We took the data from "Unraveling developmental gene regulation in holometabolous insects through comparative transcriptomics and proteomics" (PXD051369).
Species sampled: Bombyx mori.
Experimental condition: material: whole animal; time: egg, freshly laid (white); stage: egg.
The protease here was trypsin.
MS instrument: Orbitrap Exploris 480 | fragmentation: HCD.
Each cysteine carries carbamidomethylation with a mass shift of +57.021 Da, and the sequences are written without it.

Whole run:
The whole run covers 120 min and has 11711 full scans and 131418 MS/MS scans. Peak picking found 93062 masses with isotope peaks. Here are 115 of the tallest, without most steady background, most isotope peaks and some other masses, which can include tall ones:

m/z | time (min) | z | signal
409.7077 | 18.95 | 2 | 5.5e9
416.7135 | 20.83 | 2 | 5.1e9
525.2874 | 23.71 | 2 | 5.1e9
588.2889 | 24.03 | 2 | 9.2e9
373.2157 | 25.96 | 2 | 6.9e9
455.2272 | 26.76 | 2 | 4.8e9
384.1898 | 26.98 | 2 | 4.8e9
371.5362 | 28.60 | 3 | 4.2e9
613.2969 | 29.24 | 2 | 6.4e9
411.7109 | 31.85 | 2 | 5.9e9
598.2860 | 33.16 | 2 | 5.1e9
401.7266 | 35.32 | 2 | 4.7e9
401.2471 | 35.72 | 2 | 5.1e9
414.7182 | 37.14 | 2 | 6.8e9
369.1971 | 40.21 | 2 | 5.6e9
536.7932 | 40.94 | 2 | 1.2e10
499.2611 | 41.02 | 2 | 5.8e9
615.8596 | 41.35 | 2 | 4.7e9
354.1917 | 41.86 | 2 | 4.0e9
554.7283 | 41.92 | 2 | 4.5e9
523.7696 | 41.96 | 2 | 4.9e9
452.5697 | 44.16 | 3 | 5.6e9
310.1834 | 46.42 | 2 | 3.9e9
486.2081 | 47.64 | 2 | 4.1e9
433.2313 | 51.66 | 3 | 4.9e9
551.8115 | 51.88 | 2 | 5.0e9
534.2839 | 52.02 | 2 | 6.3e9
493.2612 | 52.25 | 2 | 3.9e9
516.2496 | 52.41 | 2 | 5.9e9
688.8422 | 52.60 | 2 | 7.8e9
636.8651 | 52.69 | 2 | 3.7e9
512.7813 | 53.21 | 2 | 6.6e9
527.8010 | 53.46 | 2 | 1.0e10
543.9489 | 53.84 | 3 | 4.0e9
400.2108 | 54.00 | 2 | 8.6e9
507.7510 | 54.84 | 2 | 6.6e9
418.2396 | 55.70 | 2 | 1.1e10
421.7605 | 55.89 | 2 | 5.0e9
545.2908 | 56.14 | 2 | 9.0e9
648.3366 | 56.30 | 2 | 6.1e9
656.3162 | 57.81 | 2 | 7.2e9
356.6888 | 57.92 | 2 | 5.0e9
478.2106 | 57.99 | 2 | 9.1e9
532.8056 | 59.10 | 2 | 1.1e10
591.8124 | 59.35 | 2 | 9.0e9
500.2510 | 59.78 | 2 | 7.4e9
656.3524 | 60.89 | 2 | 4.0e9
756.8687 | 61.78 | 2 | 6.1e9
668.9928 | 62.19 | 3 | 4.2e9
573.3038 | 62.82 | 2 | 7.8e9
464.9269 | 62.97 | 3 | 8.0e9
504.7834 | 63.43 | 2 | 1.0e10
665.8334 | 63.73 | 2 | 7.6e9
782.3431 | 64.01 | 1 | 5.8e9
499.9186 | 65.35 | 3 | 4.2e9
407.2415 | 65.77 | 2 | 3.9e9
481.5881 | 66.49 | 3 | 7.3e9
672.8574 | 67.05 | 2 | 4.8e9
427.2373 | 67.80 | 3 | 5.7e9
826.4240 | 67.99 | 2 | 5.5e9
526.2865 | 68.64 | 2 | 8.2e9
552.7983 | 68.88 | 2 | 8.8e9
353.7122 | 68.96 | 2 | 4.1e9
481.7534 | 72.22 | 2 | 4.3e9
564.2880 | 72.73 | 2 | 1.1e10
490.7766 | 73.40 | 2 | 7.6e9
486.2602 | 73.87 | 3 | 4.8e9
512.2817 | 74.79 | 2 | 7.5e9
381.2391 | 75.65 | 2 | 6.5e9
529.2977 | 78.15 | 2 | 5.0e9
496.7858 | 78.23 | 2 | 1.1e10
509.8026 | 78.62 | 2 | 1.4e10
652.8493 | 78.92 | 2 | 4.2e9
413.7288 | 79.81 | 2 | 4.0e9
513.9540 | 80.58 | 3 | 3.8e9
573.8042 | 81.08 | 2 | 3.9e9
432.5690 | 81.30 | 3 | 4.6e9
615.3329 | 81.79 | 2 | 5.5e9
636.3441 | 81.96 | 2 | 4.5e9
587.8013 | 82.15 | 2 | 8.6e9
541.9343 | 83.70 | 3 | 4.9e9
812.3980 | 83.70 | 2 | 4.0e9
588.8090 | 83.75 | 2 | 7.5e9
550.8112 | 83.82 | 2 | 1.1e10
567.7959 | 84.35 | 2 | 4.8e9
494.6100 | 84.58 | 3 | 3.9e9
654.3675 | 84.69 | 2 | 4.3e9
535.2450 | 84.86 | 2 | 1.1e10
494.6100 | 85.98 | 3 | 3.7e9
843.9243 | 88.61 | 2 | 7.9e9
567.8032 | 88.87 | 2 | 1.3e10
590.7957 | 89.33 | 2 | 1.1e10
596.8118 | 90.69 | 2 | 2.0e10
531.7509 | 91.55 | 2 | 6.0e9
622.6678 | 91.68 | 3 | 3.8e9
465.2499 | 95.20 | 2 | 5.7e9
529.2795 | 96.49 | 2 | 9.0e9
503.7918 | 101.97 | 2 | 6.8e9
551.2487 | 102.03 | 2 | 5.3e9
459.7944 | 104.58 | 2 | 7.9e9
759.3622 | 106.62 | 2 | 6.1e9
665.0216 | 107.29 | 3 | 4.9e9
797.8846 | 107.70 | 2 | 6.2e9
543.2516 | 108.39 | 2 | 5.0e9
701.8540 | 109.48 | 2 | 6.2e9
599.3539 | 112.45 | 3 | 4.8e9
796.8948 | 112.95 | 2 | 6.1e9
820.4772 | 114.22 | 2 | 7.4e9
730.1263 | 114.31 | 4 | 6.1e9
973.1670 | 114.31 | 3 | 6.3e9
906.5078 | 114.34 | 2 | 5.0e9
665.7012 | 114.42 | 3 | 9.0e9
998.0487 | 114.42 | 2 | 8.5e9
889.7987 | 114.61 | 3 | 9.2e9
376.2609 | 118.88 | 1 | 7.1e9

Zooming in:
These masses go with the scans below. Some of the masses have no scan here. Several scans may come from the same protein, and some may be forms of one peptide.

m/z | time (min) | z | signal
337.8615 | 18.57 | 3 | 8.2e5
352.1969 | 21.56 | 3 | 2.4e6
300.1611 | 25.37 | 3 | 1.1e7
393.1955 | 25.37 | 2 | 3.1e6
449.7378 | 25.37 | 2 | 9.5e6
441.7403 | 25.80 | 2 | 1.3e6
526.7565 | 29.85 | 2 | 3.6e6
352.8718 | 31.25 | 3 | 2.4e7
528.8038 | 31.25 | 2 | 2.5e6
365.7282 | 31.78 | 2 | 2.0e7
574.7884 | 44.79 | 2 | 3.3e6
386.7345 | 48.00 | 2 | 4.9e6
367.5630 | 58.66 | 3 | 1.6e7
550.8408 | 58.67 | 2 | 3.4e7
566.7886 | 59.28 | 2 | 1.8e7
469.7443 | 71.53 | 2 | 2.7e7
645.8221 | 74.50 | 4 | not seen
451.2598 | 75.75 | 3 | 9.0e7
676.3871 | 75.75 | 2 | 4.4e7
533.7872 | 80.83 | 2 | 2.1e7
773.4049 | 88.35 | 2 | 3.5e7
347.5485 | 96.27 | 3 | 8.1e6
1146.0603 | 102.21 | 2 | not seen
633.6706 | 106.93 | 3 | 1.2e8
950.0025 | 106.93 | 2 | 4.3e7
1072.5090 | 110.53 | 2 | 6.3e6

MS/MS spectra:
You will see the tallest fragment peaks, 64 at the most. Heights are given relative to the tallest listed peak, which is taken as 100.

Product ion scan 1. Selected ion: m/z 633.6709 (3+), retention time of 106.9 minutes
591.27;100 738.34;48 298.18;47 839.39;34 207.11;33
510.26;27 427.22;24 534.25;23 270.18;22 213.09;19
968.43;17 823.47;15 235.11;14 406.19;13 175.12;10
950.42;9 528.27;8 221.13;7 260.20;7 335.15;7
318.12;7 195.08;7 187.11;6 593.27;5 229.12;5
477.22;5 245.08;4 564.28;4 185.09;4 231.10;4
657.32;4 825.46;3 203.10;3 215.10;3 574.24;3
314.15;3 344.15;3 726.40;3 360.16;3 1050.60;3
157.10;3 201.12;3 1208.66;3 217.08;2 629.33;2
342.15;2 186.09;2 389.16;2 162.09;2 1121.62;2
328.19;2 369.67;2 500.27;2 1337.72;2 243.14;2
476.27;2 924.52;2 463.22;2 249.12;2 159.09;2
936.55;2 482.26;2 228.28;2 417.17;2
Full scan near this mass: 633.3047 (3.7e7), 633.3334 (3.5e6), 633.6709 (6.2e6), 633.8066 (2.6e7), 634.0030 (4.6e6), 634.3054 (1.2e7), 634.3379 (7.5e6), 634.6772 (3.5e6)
Sequences that fit:
1) SFLDVESANLPHLTDLK | good
Annotation: 260.20: y2, 476.27: y4, 726.40: y6, 823.47: y7, 936.55: y8, 1050.60: y9, 1121.62: y10, 1208.66: y11, 1337.72: y12, 235.11: b2, 463.22: b4, 207.11: a2

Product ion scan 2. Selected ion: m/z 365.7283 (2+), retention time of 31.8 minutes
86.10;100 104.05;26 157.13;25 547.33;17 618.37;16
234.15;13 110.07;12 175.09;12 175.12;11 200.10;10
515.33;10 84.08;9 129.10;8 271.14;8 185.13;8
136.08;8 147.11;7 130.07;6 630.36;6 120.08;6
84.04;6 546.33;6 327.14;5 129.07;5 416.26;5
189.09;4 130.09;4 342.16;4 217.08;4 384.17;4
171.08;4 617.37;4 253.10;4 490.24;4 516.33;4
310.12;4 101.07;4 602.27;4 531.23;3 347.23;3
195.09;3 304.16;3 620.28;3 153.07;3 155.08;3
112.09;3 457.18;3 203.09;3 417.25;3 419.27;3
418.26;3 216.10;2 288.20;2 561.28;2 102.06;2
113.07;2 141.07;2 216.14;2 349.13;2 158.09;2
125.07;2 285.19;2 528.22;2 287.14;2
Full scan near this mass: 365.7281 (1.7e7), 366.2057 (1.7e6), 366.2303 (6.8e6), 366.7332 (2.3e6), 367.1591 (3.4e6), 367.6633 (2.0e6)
Sequences that fit:
1) LAGAAISK | firm
Annotation: 147.11: y1, 234.15: y2, 347.23: y3, 418.26: y4, 546.33: y6, 617.37: y7, 185.13: b2, 129.10: y1-H2O, 130.09: y1-NH3, 216.14: y2-H2O, 157.13: a2, 200.10: int. AGA, 271.14: int. AGAA, 84.08: immonium K-NH3, 86.10: immonium L/I

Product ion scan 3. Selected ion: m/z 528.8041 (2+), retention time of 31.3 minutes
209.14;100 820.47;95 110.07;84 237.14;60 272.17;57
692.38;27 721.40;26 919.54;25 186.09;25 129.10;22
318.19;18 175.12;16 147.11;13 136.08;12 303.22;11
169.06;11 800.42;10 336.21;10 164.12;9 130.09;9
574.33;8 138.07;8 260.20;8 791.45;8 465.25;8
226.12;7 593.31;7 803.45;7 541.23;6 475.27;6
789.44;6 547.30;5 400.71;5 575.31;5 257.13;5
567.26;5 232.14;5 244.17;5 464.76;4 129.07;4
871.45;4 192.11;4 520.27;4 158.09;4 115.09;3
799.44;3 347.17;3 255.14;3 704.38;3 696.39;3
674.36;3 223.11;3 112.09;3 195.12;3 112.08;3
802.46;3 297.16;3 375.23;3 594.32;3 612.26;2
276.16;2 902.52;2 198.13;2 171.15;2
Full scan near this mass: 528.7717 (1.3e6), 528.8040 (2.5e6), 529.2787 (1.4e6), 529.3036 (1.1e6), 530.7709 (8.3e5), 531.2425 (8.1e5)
Sequences that fit:
1) HVVFVGDRK | firm
Annotation: 147.11: y1, 303.22: y2, 475.27: y4, 574.33: y5, 721.40: y6, 820.47: y7, 919.54: y8, 237.14: b2, 336.21: b3, 129.10: y1-H2O, 130.09: y1-NH3, 704.38: y6-NH3, 802.46: y7-H2O, 803.45: y7-NH3, 902.52: y8-NH3, 318.19: b3-H2O, 209.14: a2, 110.07: immonium H, 112.09: immonium R-NH3

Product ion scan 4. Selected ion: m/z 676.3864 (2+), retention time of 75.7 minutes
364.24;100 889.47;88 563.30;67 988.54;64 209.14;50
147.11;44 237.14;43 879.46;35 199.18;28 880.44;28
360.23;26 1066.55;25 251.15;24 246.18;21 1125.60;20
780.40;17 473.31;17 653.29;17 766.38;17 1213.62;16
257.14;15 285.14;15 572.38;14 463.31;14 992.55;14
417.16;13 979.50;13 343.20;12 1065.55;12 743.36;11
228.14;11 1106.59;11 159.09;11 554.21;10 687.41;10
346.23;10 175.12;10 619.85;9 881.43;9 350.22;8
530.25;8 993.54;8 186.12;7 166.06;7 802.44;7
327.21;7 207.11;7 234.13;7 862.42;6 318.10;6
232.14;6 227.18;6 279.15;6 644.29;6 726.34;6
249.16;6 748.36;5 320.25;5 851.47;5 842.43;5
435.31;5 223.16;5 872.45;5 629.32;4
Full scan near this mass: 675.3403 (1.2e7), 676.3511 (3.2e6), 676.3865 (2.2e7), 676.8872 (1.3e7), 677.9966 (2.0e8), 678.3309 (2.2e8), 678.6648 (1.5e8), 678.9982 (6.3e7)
Sequences that fit:
1) ILHVSDDVLNVK | firm
Annotation: 147.11: y1, 246.18: y2, 360.23: y3, 473.31: y4, 572.38: y5, 687.41: y6, 802.44: y7, 889.47: y8, 988.54: y9, 1125.60: y10, 563.30: y10²⁺, 619.85: y11²⁺, 227.18: b2, 364.24: b3, 463.31: b4, 780.40: b7, 879.46: b8, 992.55: b9, 1106.59: b10, 343.20: y3-NH3, 872.45: y8-NH3, 346.23: b3-H2O, 199.18: a2, 435.31: a4, 851.47: a8, 209.14: int. HV-CO, 223.16: int. LH-CO, 228.14: int. LN, 237.14: int. HV, 251.15: int. LH, 318.10: int. SDD, 327.21: int. VLN, 350.22: int. LHV, 417.16: int. VSDD

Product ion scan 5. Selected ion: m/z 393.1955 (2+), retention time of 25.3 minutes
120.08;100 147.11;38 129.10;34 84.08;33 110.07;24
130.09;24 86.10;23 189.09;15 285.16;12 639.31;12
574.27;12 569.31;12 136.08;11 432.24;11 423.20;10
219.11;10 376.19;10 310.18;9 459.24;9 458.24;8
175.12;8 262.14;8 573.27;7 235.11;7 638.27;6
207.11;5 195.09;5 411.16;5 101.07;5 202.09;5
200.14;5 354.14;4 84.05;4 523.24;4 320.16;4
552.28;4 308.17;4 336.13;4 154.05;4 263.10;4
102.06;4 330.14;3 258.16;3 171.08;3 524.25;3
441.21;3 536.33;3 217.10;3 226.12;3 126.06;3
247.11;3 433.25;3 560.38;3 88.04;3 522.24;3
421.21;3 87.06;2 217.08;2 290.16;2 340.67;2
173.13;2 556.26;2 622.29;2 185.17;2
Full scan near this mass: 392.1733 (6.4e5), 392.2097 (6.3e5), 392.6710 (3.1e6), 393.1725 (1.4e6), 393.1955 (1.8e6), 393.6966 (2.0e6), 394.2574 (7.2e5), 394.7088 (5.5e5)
Sequences that fit:
1) SEHGLDK | good
Annotation: 147.11: y1, 262.14: y2, 432.24: y4, 569.31: y5, 285.16: y5²⁺, 217.08: b2, 354.14: b3, 411.16: b4, 524.25: b5, 129.10: y1-H2O, 130.09: y1-NH3, 552.28: y5-NH3, 340.67: y6-H2O²⁺, 336.13: b3-H2O, 189.09: a2, 308.17: int. HGL, 423.20: int. HGLD, 84.05: immonium E-H2O, 84.08: immonium K-NH3, 86.10: immonium L/I, 88.04: immonium D, 102.06: immonium E, 110.07: immonium H

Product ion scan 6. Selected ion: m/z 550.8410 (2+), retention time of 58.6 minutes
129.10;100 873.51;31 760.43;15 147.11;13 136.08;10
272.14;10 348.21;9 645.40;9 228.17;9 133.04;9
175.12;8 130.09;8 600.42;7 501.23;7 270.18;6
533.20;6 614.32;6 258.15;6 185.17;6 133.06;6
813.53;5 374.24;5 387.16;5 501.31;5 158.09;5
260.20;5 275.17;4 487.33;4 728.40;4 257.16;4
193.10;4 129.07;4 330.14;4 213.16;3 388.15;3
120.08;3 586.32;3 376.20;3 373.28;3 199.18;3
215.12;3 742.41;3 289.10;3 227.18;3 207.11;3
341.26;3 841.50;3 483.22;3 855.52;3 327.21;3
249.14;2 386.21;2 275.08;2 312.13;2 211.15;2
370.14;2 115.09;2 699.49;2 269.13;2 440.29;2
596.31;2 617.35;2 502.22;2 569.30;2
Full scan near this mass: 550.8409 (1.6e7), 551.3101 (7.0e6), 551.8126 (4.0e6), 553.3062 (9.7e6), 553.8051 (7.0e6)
Sequences that fit:
1) VKLDGSQLIK | firm
Annotation: 147.11: y1, 260.20: y2, 373.28: y3, 645.40: y6, 760.43: y7, 873.51: y8, 501.31: y9²⁺, 228.17: b2, 341.26: b3, 728.40: b7, 129.10: y1-H2O, 130.09: y1-NH3, 742.41: y7-H2O, 211.15: b2-NH3, 386.21: int. GSQL, 388.15: int. DGSQ

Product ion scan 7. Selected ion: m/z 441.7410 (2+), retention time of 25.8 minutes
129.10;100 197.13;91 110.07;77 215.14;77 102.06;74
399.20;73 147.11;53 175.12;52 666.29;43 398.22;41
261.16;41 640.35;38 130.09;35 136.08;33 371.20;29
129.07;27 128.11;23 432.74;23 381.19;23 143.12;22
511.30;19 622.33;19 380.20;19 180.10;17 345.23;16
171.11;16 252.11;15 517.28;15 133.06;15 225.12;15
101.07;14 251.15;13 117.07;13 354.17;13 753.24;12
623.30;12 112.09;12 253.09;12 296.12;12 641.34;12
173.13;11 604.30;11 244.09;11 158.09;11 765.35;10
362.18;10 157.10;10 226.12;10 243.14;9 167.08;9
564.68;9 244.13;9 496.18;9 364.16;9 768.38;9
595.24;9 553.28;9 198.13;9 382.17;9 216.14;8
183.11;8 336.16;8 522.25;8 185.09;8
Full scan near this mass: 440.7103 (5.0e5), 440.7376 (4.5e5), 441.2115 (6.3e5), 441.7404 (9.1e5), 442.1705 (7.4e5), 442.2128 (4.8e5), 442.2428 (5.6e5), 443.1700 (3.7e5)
Sequences that fit:
1) EIELHNK | good
Annotation: 147.11: y1, 261.16: y2, 398.22: y3, 511.30: y4, 640.35: y5, 243.14: b2, 622.33: b5, 129.10: y1-H2O, 130.09: y1-NH3, 244.13: y2-NH3, 381.19: y3-NH3, 225.12: b2-H2O, 102.06: a1, 215.14: a2, 432.74: p-H2O²⁺, 380.20: int. ELH, 110.07: immonium H

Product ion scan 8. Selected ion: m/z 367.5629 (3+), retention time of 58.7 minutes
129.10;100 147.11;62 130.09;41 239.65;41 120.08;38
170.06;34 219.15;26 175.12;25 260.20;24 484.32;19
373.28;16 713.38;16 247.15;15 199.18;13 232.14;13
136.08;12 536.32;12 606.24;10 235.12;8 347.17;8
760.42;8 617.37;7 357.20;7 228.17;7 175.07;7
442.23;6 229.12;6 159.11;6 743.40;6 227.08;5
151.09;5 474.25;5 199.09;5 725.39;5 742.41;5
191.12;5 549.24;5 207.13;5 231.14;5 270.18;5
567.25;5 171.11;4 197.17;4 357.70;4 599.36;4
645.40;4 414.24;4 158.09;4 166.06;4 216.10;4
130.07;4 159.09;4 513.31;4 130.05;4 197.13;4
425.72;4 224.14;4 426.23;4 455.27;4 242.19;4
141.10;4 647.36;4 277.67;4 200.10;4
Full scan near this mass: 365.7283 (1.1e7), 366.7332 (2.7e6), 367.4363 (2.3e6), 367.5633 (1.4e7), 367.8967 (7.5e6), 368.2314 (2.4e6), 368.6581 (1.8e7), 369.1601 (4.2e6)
Same neutral mass as scan 6, at another charge and at about the same time. Shared peaks include that scan's b2, y1, y2, y3, y6 and y7.
Sequences that fit:
1) VKLDGSQLIK | firm
Annotation: 147.11: y1, 260.20: y2, 373.28: y3, 645.40: y6, 760.42: y7, 228.17: b2, 513.31: b5, 129.10: y1-H2O, 130.09: y1-NH3, 484.32: y4-NH3, 742.41: y7-H2O, 743.40: y7-NH3, 414.24: int. KLDG

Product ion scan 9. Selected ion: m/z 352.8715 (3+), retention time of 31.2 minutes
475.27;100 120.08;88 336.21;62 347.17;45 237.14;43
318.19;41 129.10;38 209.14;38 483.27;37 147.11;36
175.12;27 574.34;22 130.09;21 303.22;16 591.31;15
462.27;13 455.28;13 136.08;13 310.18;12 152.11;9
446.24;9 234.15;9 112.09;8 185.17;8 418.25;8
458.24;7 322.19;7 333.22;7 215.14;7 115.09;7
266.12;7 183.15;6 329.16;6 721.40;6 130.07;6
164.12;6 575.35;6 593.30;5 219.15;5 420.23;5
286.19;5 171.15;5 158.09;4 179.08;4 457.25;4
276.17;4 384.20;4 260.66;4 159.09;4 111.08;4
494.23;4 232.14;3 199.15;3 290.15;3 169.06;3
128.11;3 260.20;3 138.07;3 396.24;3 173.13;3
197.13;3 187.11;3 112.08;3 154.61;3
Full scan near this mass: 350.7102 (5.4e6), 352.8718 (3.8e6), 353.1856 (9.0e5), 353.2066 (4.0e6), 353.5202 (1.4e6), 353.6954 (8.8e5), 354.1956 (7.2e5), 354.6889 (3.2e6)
Same neutral mass as scan 3, in a different charge state and at about the same time. Recurring here: that scan's b2, b3, y1, y2, y4, y5 and y6.
Sequences that fit:
1) HVVFVGDRK | firm
Annotation: 147.11: y1, 303.22: y2, 152.11: y2²⁺, 418.25: y3, 475.27: y4, 574.34: y5, 721.40: y6, 237.14: b2, 336.21: b3, 483.27: b4, 129.10: y1-H2O, 130.09: y1-NH3, 286.19: y2-NH3, 457.25: y4-H2O, 458.24: y4-NH3, 318.19: b3-H2O, 209.14: a2, 455.28: a4, 171.15: int. VV-CO, 199.15: int. VV, 329.16: int. GDR, 112.09: immonium R-NH3, 120.08: immonium F

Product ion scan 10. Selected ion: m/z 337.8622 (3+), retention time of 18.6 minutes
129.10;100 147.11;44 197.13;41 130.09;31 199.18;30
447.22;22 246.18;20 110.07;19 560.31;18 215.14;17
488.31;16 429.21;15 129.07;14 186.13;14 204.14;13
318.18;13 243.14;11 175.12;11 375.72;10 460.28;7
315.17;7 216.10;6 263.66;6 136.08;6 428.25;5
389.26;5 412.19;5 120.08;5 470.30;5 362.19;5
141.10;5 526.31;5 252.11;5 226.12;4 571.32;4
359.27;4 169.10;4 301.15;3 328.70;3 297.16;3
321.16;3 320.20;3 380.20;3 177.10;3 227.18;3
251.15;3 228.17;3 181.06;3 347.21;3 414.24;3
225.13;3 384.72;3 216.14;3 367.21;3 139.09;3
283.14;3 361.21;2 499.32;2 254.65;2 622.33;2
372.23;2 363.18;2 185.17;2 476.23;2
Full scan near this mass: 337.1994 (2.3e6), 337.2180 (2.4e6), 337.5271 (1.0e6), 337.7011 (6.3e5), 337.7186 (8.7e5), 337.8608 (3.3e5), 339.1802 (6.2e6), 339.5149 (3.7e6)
Sequences that fit:
1) EIELHNKK with an M+1 precursor | firm
Annotation: 147.11: y1, 389.26: y3, 526.31: y4, 263.66: y4²⁺, 320.20: y5²⁺, 384.72: y6²⁺, 243.14: b2, 129.10: y1-H2O, 130.09: y1-NH3, 372.23: y3-NH3, 375.72: y6-H2O²⁺, 225.13: b2-H2O, 215.14: a2, 110.07: immonium H

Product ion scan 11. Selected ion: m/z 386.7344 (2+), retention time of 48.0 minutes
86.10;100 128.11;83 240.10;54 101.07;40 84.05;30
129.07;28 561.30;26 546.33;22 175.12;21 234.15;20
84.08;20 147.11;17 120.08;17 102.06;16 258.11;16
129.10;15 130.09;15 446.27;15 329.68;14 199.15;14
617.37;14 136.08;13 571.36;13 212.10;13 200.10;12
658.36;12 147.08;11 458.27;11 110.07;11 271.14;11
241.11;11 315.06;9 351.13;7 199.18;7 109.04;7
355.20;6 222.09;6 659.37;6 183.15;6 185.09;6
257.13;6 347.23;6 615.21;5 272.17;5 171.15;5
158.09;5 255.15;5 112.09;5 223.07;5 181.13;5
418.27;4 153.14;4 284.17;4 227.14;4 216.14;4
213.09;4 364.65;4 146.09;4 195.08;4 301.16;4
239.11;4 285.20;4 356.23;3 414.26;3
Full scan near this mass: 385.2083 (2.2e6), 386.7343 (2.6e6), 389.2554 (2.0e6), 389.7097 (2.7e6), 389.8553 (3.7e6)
Relative to scan 2, the neutral mass is about 42.01 Da heavier. The peaks in common include scan 2's y1, y2, y3, y4, y6 and y7. Shifted by that mass: that scan's b2 to 227.14.
Sequences that fit:
1) [Acetyl]-LAGAAISK | good
Annotation: 147.11: y1, 234.15: y2, 347.23: y3, 418.27: y4, 546.33: y6, 617.37: y7, 227.14: b2, 284.17: b3, 355.20: b4, 129.10: y1-H2O, 130.09: y1-NH3, 216.14: y2-H2O, 128.11: a1, 199.15: a2, 200.10: int. AGA, 271.14: int. AGAA, 84.08: immonium K-NH3, 86.10: immonium L/I

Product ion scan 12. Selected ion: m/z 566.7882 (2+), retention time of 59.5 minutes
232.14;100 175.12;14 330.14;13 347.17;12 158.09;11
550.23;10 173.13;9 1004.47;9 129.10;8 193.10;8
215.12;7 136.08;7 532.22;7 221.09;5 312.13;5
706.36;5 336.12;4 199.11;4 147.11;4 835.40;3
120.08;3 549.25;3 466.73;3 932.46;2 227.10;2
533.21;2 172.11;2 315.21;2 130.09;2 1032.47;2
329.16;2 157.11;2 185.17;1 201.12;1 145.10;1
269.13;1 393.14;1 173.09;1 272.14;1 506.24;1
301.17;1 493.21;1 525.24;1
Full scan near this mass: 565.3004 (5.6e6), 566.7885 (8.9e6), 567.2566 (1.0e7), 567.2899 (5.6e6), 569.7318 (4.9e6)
Sequences that fit:
1) SIPESLNNMK | good
Annotation: 147.11: y1, 506.24: y4, 706.36: y6, 835.40: y7, 932.46: y8, 466.73: y8²⁺, 201.12: b2, 129.10: y1-H2O, 130.09: y1-NH3, 173.13: a2

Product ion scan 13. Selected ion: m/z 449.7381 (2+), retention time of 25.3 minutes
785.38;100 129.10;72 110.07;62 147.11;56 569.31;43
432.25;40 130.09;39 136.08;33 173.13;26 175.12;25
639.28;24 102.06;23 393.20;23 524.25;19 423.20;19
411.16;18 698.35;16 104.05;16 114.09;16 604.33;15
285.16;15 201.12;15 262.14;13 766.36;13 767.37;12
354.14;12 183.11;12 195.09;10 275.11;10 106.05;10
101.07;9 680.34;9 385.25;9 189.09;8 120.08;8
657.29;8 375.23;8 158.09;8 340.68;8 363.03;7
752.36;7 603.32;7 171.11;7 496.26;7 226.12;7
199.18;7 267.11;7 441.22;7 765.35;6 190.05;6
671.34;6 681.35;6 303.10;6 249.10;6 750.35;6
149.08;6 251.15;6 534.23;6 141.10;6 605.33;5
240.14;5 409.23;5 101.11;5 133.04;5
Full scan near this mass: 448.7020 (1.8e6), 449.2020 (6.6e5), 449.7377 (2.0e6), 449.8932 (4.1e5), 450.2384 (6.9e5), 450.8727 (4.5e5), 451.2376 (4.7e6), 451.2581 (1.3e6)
Compared with scan 5, this peptide measures about 113.09 Da heavier. The two peak together, so the shorter may have broken off the longer in the ion source. Shared peaks include scan 5's y1, y2, y4, y5 and y5²⁺. Moved by the same mass: that scan's b4 to 524.25 (b5 here).
Sequences that fit:
1) ISEHGLDK | firm
Annotation: 147.11: y1, 262.14: y2, 432.25: y4, 569.31: y5, 285.16: y5²⁺, 698.35: y6, 785.38: y7, 393.20: y7²⁺, 201.12: b2, 524.25: b5, 752.36: b7, 129.10: y1-H2O, 130.09: y1-NH3, 680.34: y6-H2O, 340.68: y6-H2O²⁺, 767.37: y7-H2O, 183.11: b2-H2O, 173.13: a2, 496.26: a5, 171.11: int. GL, 195.09: int. HG, 249.10: int. EH-H2O, 267.11: int. EH, 411.16: int. SEHG, 423.20: int. HGLD, 101.11: immonium K, 102.06: immonium E, 110.07: immonium H

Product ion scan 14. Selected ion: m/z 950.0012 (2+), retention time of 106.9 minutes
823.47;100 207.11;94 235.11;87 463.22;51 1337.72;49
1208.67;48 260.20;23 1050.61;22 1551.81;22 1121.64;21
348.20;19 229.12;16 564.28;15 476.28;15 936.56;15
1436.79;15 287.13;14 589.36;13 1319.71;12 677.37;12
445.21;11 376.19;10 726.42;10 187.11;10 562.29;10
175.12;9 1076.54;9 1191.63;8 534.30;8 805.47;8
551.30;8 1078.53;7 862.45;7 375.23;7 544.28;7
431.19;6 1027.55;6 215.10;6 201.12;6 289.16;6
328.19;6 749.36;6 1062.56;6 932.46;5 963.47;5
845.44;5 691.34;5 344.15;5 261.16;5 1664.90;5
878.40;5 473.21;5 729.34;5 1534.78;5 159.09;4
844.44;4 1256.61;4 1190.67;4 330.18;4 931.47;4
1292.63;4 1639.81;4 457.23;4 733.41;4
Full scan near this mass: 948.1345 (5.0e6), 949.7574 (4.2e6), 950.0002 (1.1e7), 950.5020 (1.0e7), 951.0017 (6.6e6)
The same neutral mass as scan 1, at another charge and at about the same time. Recurring here: scan 1's y2, y4, y7, y8, y9, y10, y11 and y12.
Sequences that fit:
1) SFLDVESANLPHLTDLK | firm
Annotation: 260.20: y2, 375.23: y3, 476.28: y4, 589.36: y5, 726.42: y6, 823.47: y7, 936.56: y8, 1050.61: y9, 1121.64: y10, 1208.67: y11, 1337.72: y12, 1436.79: y13, 1551.81: y14, 1664.90: y15, 235.11: b2, 348.20: b3, 463.22: b4, 562.29: b5, 691.34: b6, 1076.54: b10, 1639.81: b15, 805.47: y7-H2O, 1190.67: y11-H2O, 1319.71: y12-H2O, 1534.78: y14-NH3, 330.18: b3-H2O, 445.21: b4-H2O, 544.28: b5-H2O, 1292.63: b12-H2O, 207.11: a2, 534.30: a5, 187.11: int. DV-CO, 201.12: int. LD-CO, 215.10: int. DV, 229.12: int. LD, 261.16: int. FL, 328.19: int. LDV, 344.15: int. DVE, 376.19: int. FLD, 457.23: int. LDVE, 564.28: int. PHLTD, 677.37: int. PHLTDL

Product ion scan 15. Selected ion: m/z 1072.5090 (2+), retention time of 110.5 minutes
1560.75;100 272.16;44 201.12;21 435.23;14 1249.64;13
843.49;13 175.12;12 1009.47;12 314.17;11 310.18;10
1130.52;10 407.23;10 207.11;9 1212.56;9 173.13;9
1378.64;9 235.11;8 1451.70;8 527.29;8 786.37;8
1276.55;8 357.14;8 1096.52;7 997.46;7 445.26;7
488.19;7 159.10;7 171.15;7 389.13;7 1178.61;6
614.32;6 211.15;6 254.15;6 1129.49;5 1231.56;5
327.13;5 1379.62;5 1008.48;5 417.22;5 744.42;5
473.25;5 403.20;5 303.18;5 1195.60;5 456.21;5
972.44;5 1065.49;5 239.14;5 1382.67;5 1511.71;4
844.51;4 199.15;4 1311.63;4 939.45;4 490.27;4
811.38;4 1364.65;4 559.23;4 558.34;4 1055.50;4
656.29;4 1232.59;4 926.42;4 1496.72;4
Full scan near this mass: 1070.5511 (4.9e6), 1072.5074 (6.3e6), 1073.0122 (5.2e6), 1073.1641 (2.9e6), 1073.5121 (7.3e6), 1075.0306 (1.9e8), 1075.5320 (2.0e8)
Sequences that fit:
1) LPSGDVEAVFSLM[Oxidation]DDEFTR | speculative
2) FSIMPGM[Oxidation]HADETPPSAAGRR | speculative
The evidence is split between these peptides.
Annotation for the first candidate: 175.12: y1, 1129.49: y9, 1276.55: y10, 211.15: b2, 1311.63: y11-CH4SO, 1511.71: y13-CH4SO

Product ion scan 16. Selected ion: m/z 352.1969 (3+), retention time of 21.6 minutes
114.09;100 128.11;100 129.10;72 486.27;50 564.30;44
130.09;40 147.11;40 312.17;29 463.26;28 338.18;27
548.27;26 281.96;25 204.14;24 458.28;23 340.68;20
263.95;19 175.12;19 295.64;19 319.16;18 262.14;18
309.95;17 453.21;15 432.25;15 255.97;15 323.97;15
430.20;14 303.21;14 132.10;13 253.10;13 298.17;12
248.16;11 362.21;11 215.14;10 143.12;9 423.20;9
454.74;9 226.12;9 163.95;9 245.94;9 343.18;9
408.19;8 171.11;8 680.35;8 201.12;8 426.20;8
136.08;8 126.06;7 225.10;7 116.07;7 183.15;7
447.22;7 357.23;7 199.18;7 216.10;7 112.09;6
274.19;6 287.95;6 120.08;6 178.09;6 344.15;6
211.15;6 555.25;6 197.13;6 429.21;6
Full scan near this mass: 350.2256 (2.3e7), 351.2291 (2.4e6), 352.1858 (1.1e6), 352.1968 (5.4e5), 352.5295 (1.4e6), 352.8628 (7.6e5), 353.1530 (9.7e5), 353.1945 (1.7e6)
Against scan 13, the neutral mass is about 156.11 Da heavier. Shared peaks include scan 13's y1, y2 and y4. Moved by the same mass: that scan's b2 to 357.23 (b3 here), b5 to 680.35 (b6 here).
Sequences that fit:
1) RISEHGLDK | good
Annotation: 147.11: y1, 262.14: y2, 432.25: y4, 357.23: b3, 486.27: b4, 312.17: b5²⁺, 680.35: b6, 340.68: b6²⁺, 454.74: b8²⁺, 129.10: y1-H2O, 130.09: y1-NH3, 458.28: a4, 423.20: int. HGLD, 112.09: immonium R-NH3

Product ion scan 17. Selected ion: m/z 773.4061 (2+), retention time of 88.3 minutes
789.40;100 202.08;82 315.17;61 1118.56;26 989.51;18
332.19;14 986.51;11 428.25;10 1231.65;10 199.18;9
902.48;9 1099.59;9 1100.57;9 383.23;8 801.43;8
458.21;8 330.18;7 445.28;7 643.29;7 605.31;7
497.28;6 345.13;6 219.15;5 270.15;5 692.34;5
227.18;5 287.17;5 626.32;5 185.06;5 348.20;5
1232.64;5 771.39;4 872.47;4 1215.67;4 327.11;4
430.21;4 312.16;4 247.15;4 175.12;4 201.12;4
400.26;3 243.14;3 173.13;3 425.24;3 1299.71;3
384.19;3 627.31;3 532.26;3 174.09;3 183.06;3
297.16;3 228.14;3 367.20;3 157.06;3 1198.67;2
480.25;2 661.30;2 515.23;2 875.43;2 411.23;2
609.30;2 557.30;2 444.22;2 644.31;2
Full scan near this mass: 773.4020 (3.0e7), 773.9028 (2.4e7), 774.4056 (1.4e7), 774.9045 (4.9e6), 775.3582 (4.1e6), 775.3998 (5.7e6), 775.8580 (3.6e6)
Sequences that fit:
1) SNLIESIPSCIGQK | firm
Annotation: 332.19: y3, 445.28: y4, 605.31: y5, 692.34: y6, 789.40: y7, 902.48: y8, 989.51: y9, 1118.56: y10, 1231.65: y11, 202.08: b2, 315.17: b3, 428.25: b4, 557.30: b5, 771.39: y7-H2O, 185.06: b2-NH3, 297.16: b3-H2O, 411.23: b4-NH3, 626.32: b6-H2O, 627.31: b6-NH3, 174.09: a2, 287.17: a3, 400.26: a4, 173.13: int. SI-CO, 199.18: int. LI-CO, 201.12: int. SI, 227.18: int. LI, 228.14: int. NL, 243.14: int. IE, 327.11: int. PSC-H2O, 345.13: int. PSC, 458.21: int. IPSC, 515.23: int. PSCIG, 643.29: int. PSCIGQ
Likely interfering peptide: FVTVLNAGENNIVR (2+), giving 175.12: y1, 247.15: b2, 348.20: b3, 801.43: y7, 872.47: y8, 986.51: y9, 1099.59: y10, 1198.67: y11, 1299.71: y12

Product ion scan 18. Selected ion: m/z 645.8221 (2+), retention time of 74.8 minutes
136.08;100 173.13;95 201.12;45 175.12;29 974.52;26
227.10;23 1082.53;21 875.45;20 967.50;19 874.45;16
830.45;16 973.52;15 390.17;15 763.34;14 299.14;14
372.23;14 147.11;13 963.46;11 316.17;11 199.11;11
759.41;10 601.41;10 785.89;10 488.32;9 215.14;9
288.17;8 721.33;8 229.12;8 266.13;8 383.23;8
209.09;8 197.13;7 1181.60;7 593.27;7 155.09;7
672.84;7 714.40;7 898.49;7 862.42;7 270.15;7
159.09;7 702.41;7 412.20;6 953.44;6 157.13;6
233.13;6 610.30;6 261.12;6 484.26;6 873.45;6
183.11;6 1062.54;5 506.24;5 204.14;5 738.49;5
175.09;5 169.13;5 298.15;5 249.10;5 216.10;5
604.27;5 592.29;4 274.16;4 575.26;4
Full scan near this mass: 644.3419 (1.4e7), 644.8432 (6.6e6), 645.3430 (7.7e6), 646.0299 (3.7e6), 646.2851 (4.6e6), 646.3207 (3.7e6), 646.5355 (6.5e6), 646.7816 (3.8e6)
Sequences that fit:
1) EVVTVGEWTDR | fair
Annotation: 175.12: y1, 763.34: y6, 862.42: y7, 963.46: y8, 1062.54: y9, 229.12: b2, 201.12: a2, 159.09: immonium W
Likely interfering peptide: TVYPEYVDHADVQLER (3+), giving 759.41: y6, 830.45: y7, 967.50: y8, 1082.53: y9, 1181.60: y10

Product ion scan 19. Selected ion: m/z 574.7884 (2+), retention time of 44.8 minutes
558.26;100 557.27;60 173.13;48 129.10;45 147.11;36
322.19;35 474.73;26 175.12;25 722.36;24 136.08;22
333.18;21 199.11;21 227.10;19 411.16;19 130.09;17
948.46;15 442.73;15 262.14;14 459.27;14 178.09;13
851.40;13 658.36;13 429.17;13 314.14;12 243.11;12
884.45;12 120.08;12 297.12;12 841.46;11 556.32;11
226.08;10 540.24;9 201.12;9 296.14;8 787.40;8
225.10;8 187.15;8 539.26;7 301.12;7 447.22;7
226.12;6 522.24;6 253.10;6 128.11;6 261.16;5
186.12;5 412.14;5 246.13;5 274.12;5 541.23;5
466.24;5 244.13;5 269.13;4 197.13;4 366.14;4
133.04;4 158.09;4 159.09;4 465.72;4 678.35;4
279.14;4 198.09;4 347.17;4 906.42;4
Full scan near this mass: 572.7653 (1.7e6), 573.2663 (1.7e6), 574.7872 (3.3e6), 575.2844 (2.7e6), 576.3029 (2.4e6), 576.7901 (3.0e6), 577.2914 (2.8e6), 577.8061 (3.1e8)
Relative to scan 12, the neutral mass is about 16.00 Da heavier. The peaks in common include scan 12's b2 and y1. Shifted by that mass, divided by the ion's charge: scan 12's y4 to 522.24, y6 to 722.36, y7 to 851.40, y8 to 948.46, y8²⁺ to 474.73.
Sequences that fit:
1) SIPESLNNM[Oxidation]K | firm
Annotation: 147.11: y1, 522.24: y4, 722.36: y6, 851.40: y7, 948.46: y8, 474.73: y8²⁺, 201.12: b2, 129.10: y1-H2O, 130.09: y1-NH3, 658.36: y6-CH4SO, 787.40: y7-CH4SO, 884.45: y8-CH4SO, 442.73: y8-CH4SO²⁺, 465.72: y8-H2O²⁺, 173.13: a2

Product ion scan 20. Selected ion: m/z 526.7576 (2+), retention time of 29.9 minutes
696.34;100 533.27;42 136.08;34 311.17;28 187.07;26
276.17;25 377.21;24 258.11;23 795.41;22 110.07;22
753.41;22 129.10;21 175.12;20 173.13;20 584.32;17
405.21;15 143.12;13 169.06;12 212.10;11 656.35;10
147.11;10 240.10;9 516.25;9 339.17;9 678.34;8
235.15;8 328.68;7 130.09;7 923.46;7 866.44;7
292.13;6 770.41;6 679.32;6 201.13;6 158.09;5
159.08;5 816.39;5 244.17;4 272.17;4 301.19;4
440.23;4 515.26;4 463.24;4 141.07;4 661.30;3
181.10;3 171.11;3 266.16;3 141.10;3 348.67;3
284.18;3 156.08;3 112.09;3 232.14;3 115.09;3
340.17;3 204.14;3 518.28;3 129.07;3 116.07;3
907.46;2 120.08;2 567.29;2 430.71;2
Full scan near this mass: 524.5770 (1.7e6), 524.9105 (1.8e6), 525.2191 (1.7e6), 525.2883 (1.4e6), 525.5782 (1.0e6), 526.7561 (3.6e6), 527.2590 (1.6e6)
Sequences that fit:
1) EGAVYQETR | firm
Annotation: 175.12: y1, 276.17: y2, 405.21: y3, 533.27: y4, 696.34: y5, 348.67: y5²⁺, 795.41: y6, 866.44: y7, 923.46: y8, 187.07: b2, 258.11: b3, 158.09: y1-NH3, 515.26: y4-H2O, 516.25: y4-NH3, 169.06: b2-H2O, 240.10: b3-H2O, 339.17: b4-H2O, 159.08: a2, 129.07: int. GA, 143.12: int. AV-CO, 171.11: int. AV, 292.13: int. YQ, 112.09: immonium R-NH3, 136.08: immonium Y

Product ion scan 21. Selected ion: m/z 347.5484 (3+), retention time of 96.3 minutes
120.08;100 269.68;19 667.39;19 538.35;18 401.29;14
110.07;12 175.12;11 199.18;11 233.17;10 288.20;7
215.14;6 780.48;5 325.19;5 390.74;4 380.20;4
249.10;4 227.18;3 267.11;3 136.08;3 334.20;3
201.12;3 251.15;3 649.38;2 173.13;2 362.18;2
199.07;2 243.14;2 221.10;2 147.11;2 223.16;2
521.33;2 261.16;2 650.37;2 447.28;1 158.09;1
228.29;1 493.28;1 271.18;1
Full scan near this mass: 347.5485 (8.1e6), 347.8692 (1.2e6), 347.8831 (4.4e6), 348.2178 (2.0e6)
Sequences that fit:
1) FLLEHLLR | firm
Annotation: 175.12: y1, 288.20: y2, 401.29: y3, 538.35: y4, 269.68: y4²⁺, 667.39: y5, 334.20: y5²⁺, 780.48: y6, 390.74: y6²⁺, 447.28: y7²⁺, 261.16: b2, 158.09: y1-NH3, 271.18: y2-NH3, 521.33: y4-NH3, 649.38: y5-H2O, 325.19: y5-H2O²⁺, 233.17: a2, 199.18: int. LL-CO, 215.14: int. LE-CO, 223.16: int. HL-CO, 227.18: int. LL, 243.14: int. LE, 249.10: int. EH-H2O, 251.15: int. HL, 267.11: int. EH, 362.18: int. LEH-H2O, 380.20: int. LEH, 493.28: int. LLEH, 110.07: immonium H, 120.08: immonium F

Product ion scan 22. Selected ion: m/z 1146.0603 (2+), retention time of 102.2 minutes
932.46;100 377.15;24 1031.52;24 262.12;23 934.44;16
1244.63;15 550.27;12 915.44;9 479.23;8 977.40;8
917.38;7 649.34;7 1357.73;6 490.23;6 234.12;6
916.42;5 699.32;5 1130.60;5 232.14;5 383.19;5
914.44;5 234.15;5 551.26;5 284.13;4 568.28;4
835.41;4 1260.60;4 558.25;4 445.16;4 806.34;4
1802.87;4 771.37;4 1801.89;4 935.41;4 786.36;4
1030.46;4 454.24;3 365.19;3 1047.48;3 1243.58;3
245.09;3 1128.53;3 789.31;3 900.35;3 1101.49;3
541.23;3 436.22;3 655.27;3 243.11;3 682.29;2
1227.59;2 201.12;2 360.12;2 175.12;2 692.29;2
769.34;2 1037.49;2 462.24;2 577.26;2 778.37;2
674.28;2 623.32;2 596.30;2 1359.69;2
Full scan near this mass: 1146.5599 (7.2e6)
Sequences that fit:
1) NFDISDNQINVVPGEVANMSK | firm
Annotation: 234.15: y2, 365.19: y3, 479.23: y4, 550.27: y5, 649.34: y6, 835.41: y8, 932.46: y9, 1031.52: y10, 1130.60: y11, 1244.63: y12, 1357.73: y13, 1801.89: y17, 262.12: b2, 377.15: b3, 490.23: b4, 577.26: b5, 692.29: b6, 806.34: b7, 1047.48: b9, 1260.60: b11, 914.44: y9-H2O, 915.44: y9-NH3, 245.09: b2-NH3, 360.12: b3-NH3, 674.28: b6-H2O, 789.31: b7-NH3, 917.38: b8-NH3, 1030.46: b9-NH3, 1243.58: b11-NH3, 234.12: a2, 201.12: int. IS, 243.11: int. NQ, 284.13: int. PGE, 383.19: int. VPGE, 568.28: int. PGEVAN

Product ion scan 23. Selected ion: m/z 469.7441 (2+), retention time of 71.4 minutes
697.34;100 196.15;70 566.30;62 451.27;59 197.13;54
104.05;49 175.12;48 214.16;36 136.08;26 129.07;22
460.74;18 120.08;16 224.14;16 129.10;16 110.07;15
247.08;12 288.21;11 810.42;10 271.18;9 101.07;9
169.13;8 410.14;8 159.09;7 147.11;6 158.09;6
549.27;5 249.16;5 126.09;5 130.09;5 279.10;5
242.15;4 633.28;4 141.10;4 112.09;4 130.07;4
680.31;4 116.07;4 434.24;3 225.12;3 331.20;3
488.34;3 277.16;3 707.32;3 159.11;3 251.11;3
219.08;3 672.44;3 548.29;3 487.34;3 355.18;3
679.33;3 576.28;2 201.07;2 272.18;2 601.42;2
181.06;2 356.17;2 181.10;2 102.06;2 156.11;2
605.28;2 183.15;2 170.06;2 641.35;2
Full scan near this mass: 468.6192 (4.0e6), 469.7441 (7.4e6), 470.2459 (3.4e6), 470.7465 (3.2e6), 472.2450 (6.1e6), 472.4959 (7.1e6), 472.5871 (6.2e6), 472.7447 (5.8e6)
Sequences that fit:
1) QIMDYIR | firm
Annotation: 175.12: y1, 288.21: y2, 451.27: y3, 566.30: y4, 697.34: y5, 810.42: y6, 242.15: b2, 158.09: y1-NH3, 271.18: y2-NH3, 434.24: y3-NH3, 548.29: y4-H2O, 549.27: y4-NH3, 679.33: y5-H2O, 680.31: y5-NH3, 224.14: b2-H2O, 225.12: b2-NH3, 355.18: b3-H2O, 356.17: b3-NH3, 633.28: b5-H2O, 101.07: a1, 214.16: a2, 460.74: p-H2O²⁺, 219.08: int. MD-CO, 247.08: int. MD, 249.16: int. YI-CO, 251.11: int. DY-CO, 277.16: int. YI, 279.10: int. DY, 410.14: int. MDY, 104.05: immonium M, 112.09: immonium R-NH3, 136.08: immonium Y

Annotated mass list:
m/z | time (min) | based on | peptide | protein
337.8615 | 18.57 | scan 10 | EIELHNKK with an M+1 precursor | 40S ribosomal protein S7 (A0A8R2M6H9)
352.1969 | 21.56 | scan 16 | RISEHGLDK | B3/B4 tRNA-binding domain-containing protein (A0A8R1WIQ6)
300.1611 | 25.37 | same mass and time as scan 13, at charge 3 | ISEHGLDK | B3/B4 tRNA-binding domain-containing protein (A0A8R1WIQ6)
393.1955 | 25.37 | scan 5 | SEHGLDK | B3/B4 tRNA-binding domain-containing protein (A0A8R1WIQ6)
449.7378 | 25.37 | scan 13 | ISEHGLDK | B3/B4 tRNA-binding domain-containing protein (A0A8R1WIQ6)
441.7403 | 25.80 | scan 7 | EIELHNK | 40S ribosomal protein S7 (A0A8R2M6H9)
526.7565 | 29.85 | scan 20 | EGAVYQETR | glucose-6-phosphate 1-epimerase (A0A8R2C811)
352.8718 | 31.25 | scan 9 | HVVFVGDRK | 40S ribosomal protein S7 (A0A8R2M6H9)
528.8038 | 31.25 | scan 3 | HVVFVGDRK | 40S ribosomal protein S7 (A0A8R2M6H9)
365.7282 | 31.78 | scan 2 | LAGAAISK | B3/B4 tRNA-binding domain-containing protein (A0A8R1WIQ6)
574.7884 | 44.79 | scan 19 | SIPESLNNM[Oxidation]K | B3/B4 tRNA-binding domain-containing protein (A0A8R1WIQ6)
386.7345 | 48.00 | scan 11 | [Acetyl]-LAGAAISK | B3/B4 tRNA-binding domain-containing protein (A0A8R1WIQ6)
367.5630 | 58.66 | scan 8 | VKLDGSQLIK | 40S ribosomal protein S7 (A0A8R2M6H9)
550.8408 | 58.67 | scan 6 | VKLDGSQLIK | 40S ribosomal protein S7 (A0A8R2M6H9)
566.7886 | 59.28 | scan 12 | SIPESLNNMK | B3/B4 tRNA-binding domain-containing protein (A0A8R1WIQ6)
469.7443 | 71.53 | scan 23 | QIMDYIR | B3/B4 tRNA-binding domain-containing protein (A0A8R1WIQ6)
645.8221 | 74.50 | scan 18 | EVVTVGEWTDR (uncertain) | glucose-6-phosphate 1-epimerase (A0A8R2C811), if the peptide is right
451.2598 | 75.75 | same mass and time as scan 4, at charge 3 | ILHVSDDVLNVK | B3/B4 tRNA-binding domain-containing protein (A0A8R1WIQ6)
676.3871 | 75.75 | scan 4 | ILHVSDDVLNVK | B3/B4 tRNA-binding domain-containing protein (A0A8R1WIQ6)
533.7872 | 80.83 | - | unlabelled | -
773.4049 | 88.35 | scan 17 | SNLIESIPSCIGQK | B3/B4 tRNA-binding domain-containing protein (A0A8R1WIQ6)
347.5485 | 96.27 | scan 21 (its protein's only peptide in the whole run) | FLLEHLLR | Rho GTPase-activating protein 15 (A0A8R2M2F8) (rests on one peptide)
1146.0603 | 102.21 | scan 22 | NFDISDNQINVVPGEVANMSK | B3/B4 tRNA-binding domain-containing protein (A0A8R1WIQ6)
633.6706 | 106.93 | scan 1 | SFLDVESANLPHLTDLK | B3/B4 tRNA-binding domain-containing protein (A0A8R1WIQ6)
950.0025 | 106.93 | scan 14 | SFLDVESANLPHLTDLK | B3/B4 tRNA-binding domain-containing protein (A0A8R1WIQ6)
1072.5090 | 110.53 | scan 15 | LPSGDVEAVFSLM[Oxidation]DDEFTR (only a guess) | glucose-6-phosphate 1-epimerase (A0A8R2C811), if the peptide is right

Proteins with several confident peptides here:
- Scans 1, 2, 4, 5, 11, 12, 13, 14, 16, 17, 19, 22 and 23: 10 peptides of B3/B4 tRNA-binding domain-containing protein (A0A8R1WIQ6). These scans cover residues 20-36, 102-111, 147-163, 166-179, 185-205, 232-238 and 278-289 of its 525 residues.
- Scans 3, 6, 7, 8, 9 and 10: 4 peptides of 40S ribosomal protein S7 (692716, A0A8R2M6H9). These scans cover residues 47-54, 87-95 and 142-151 of its 190 residues.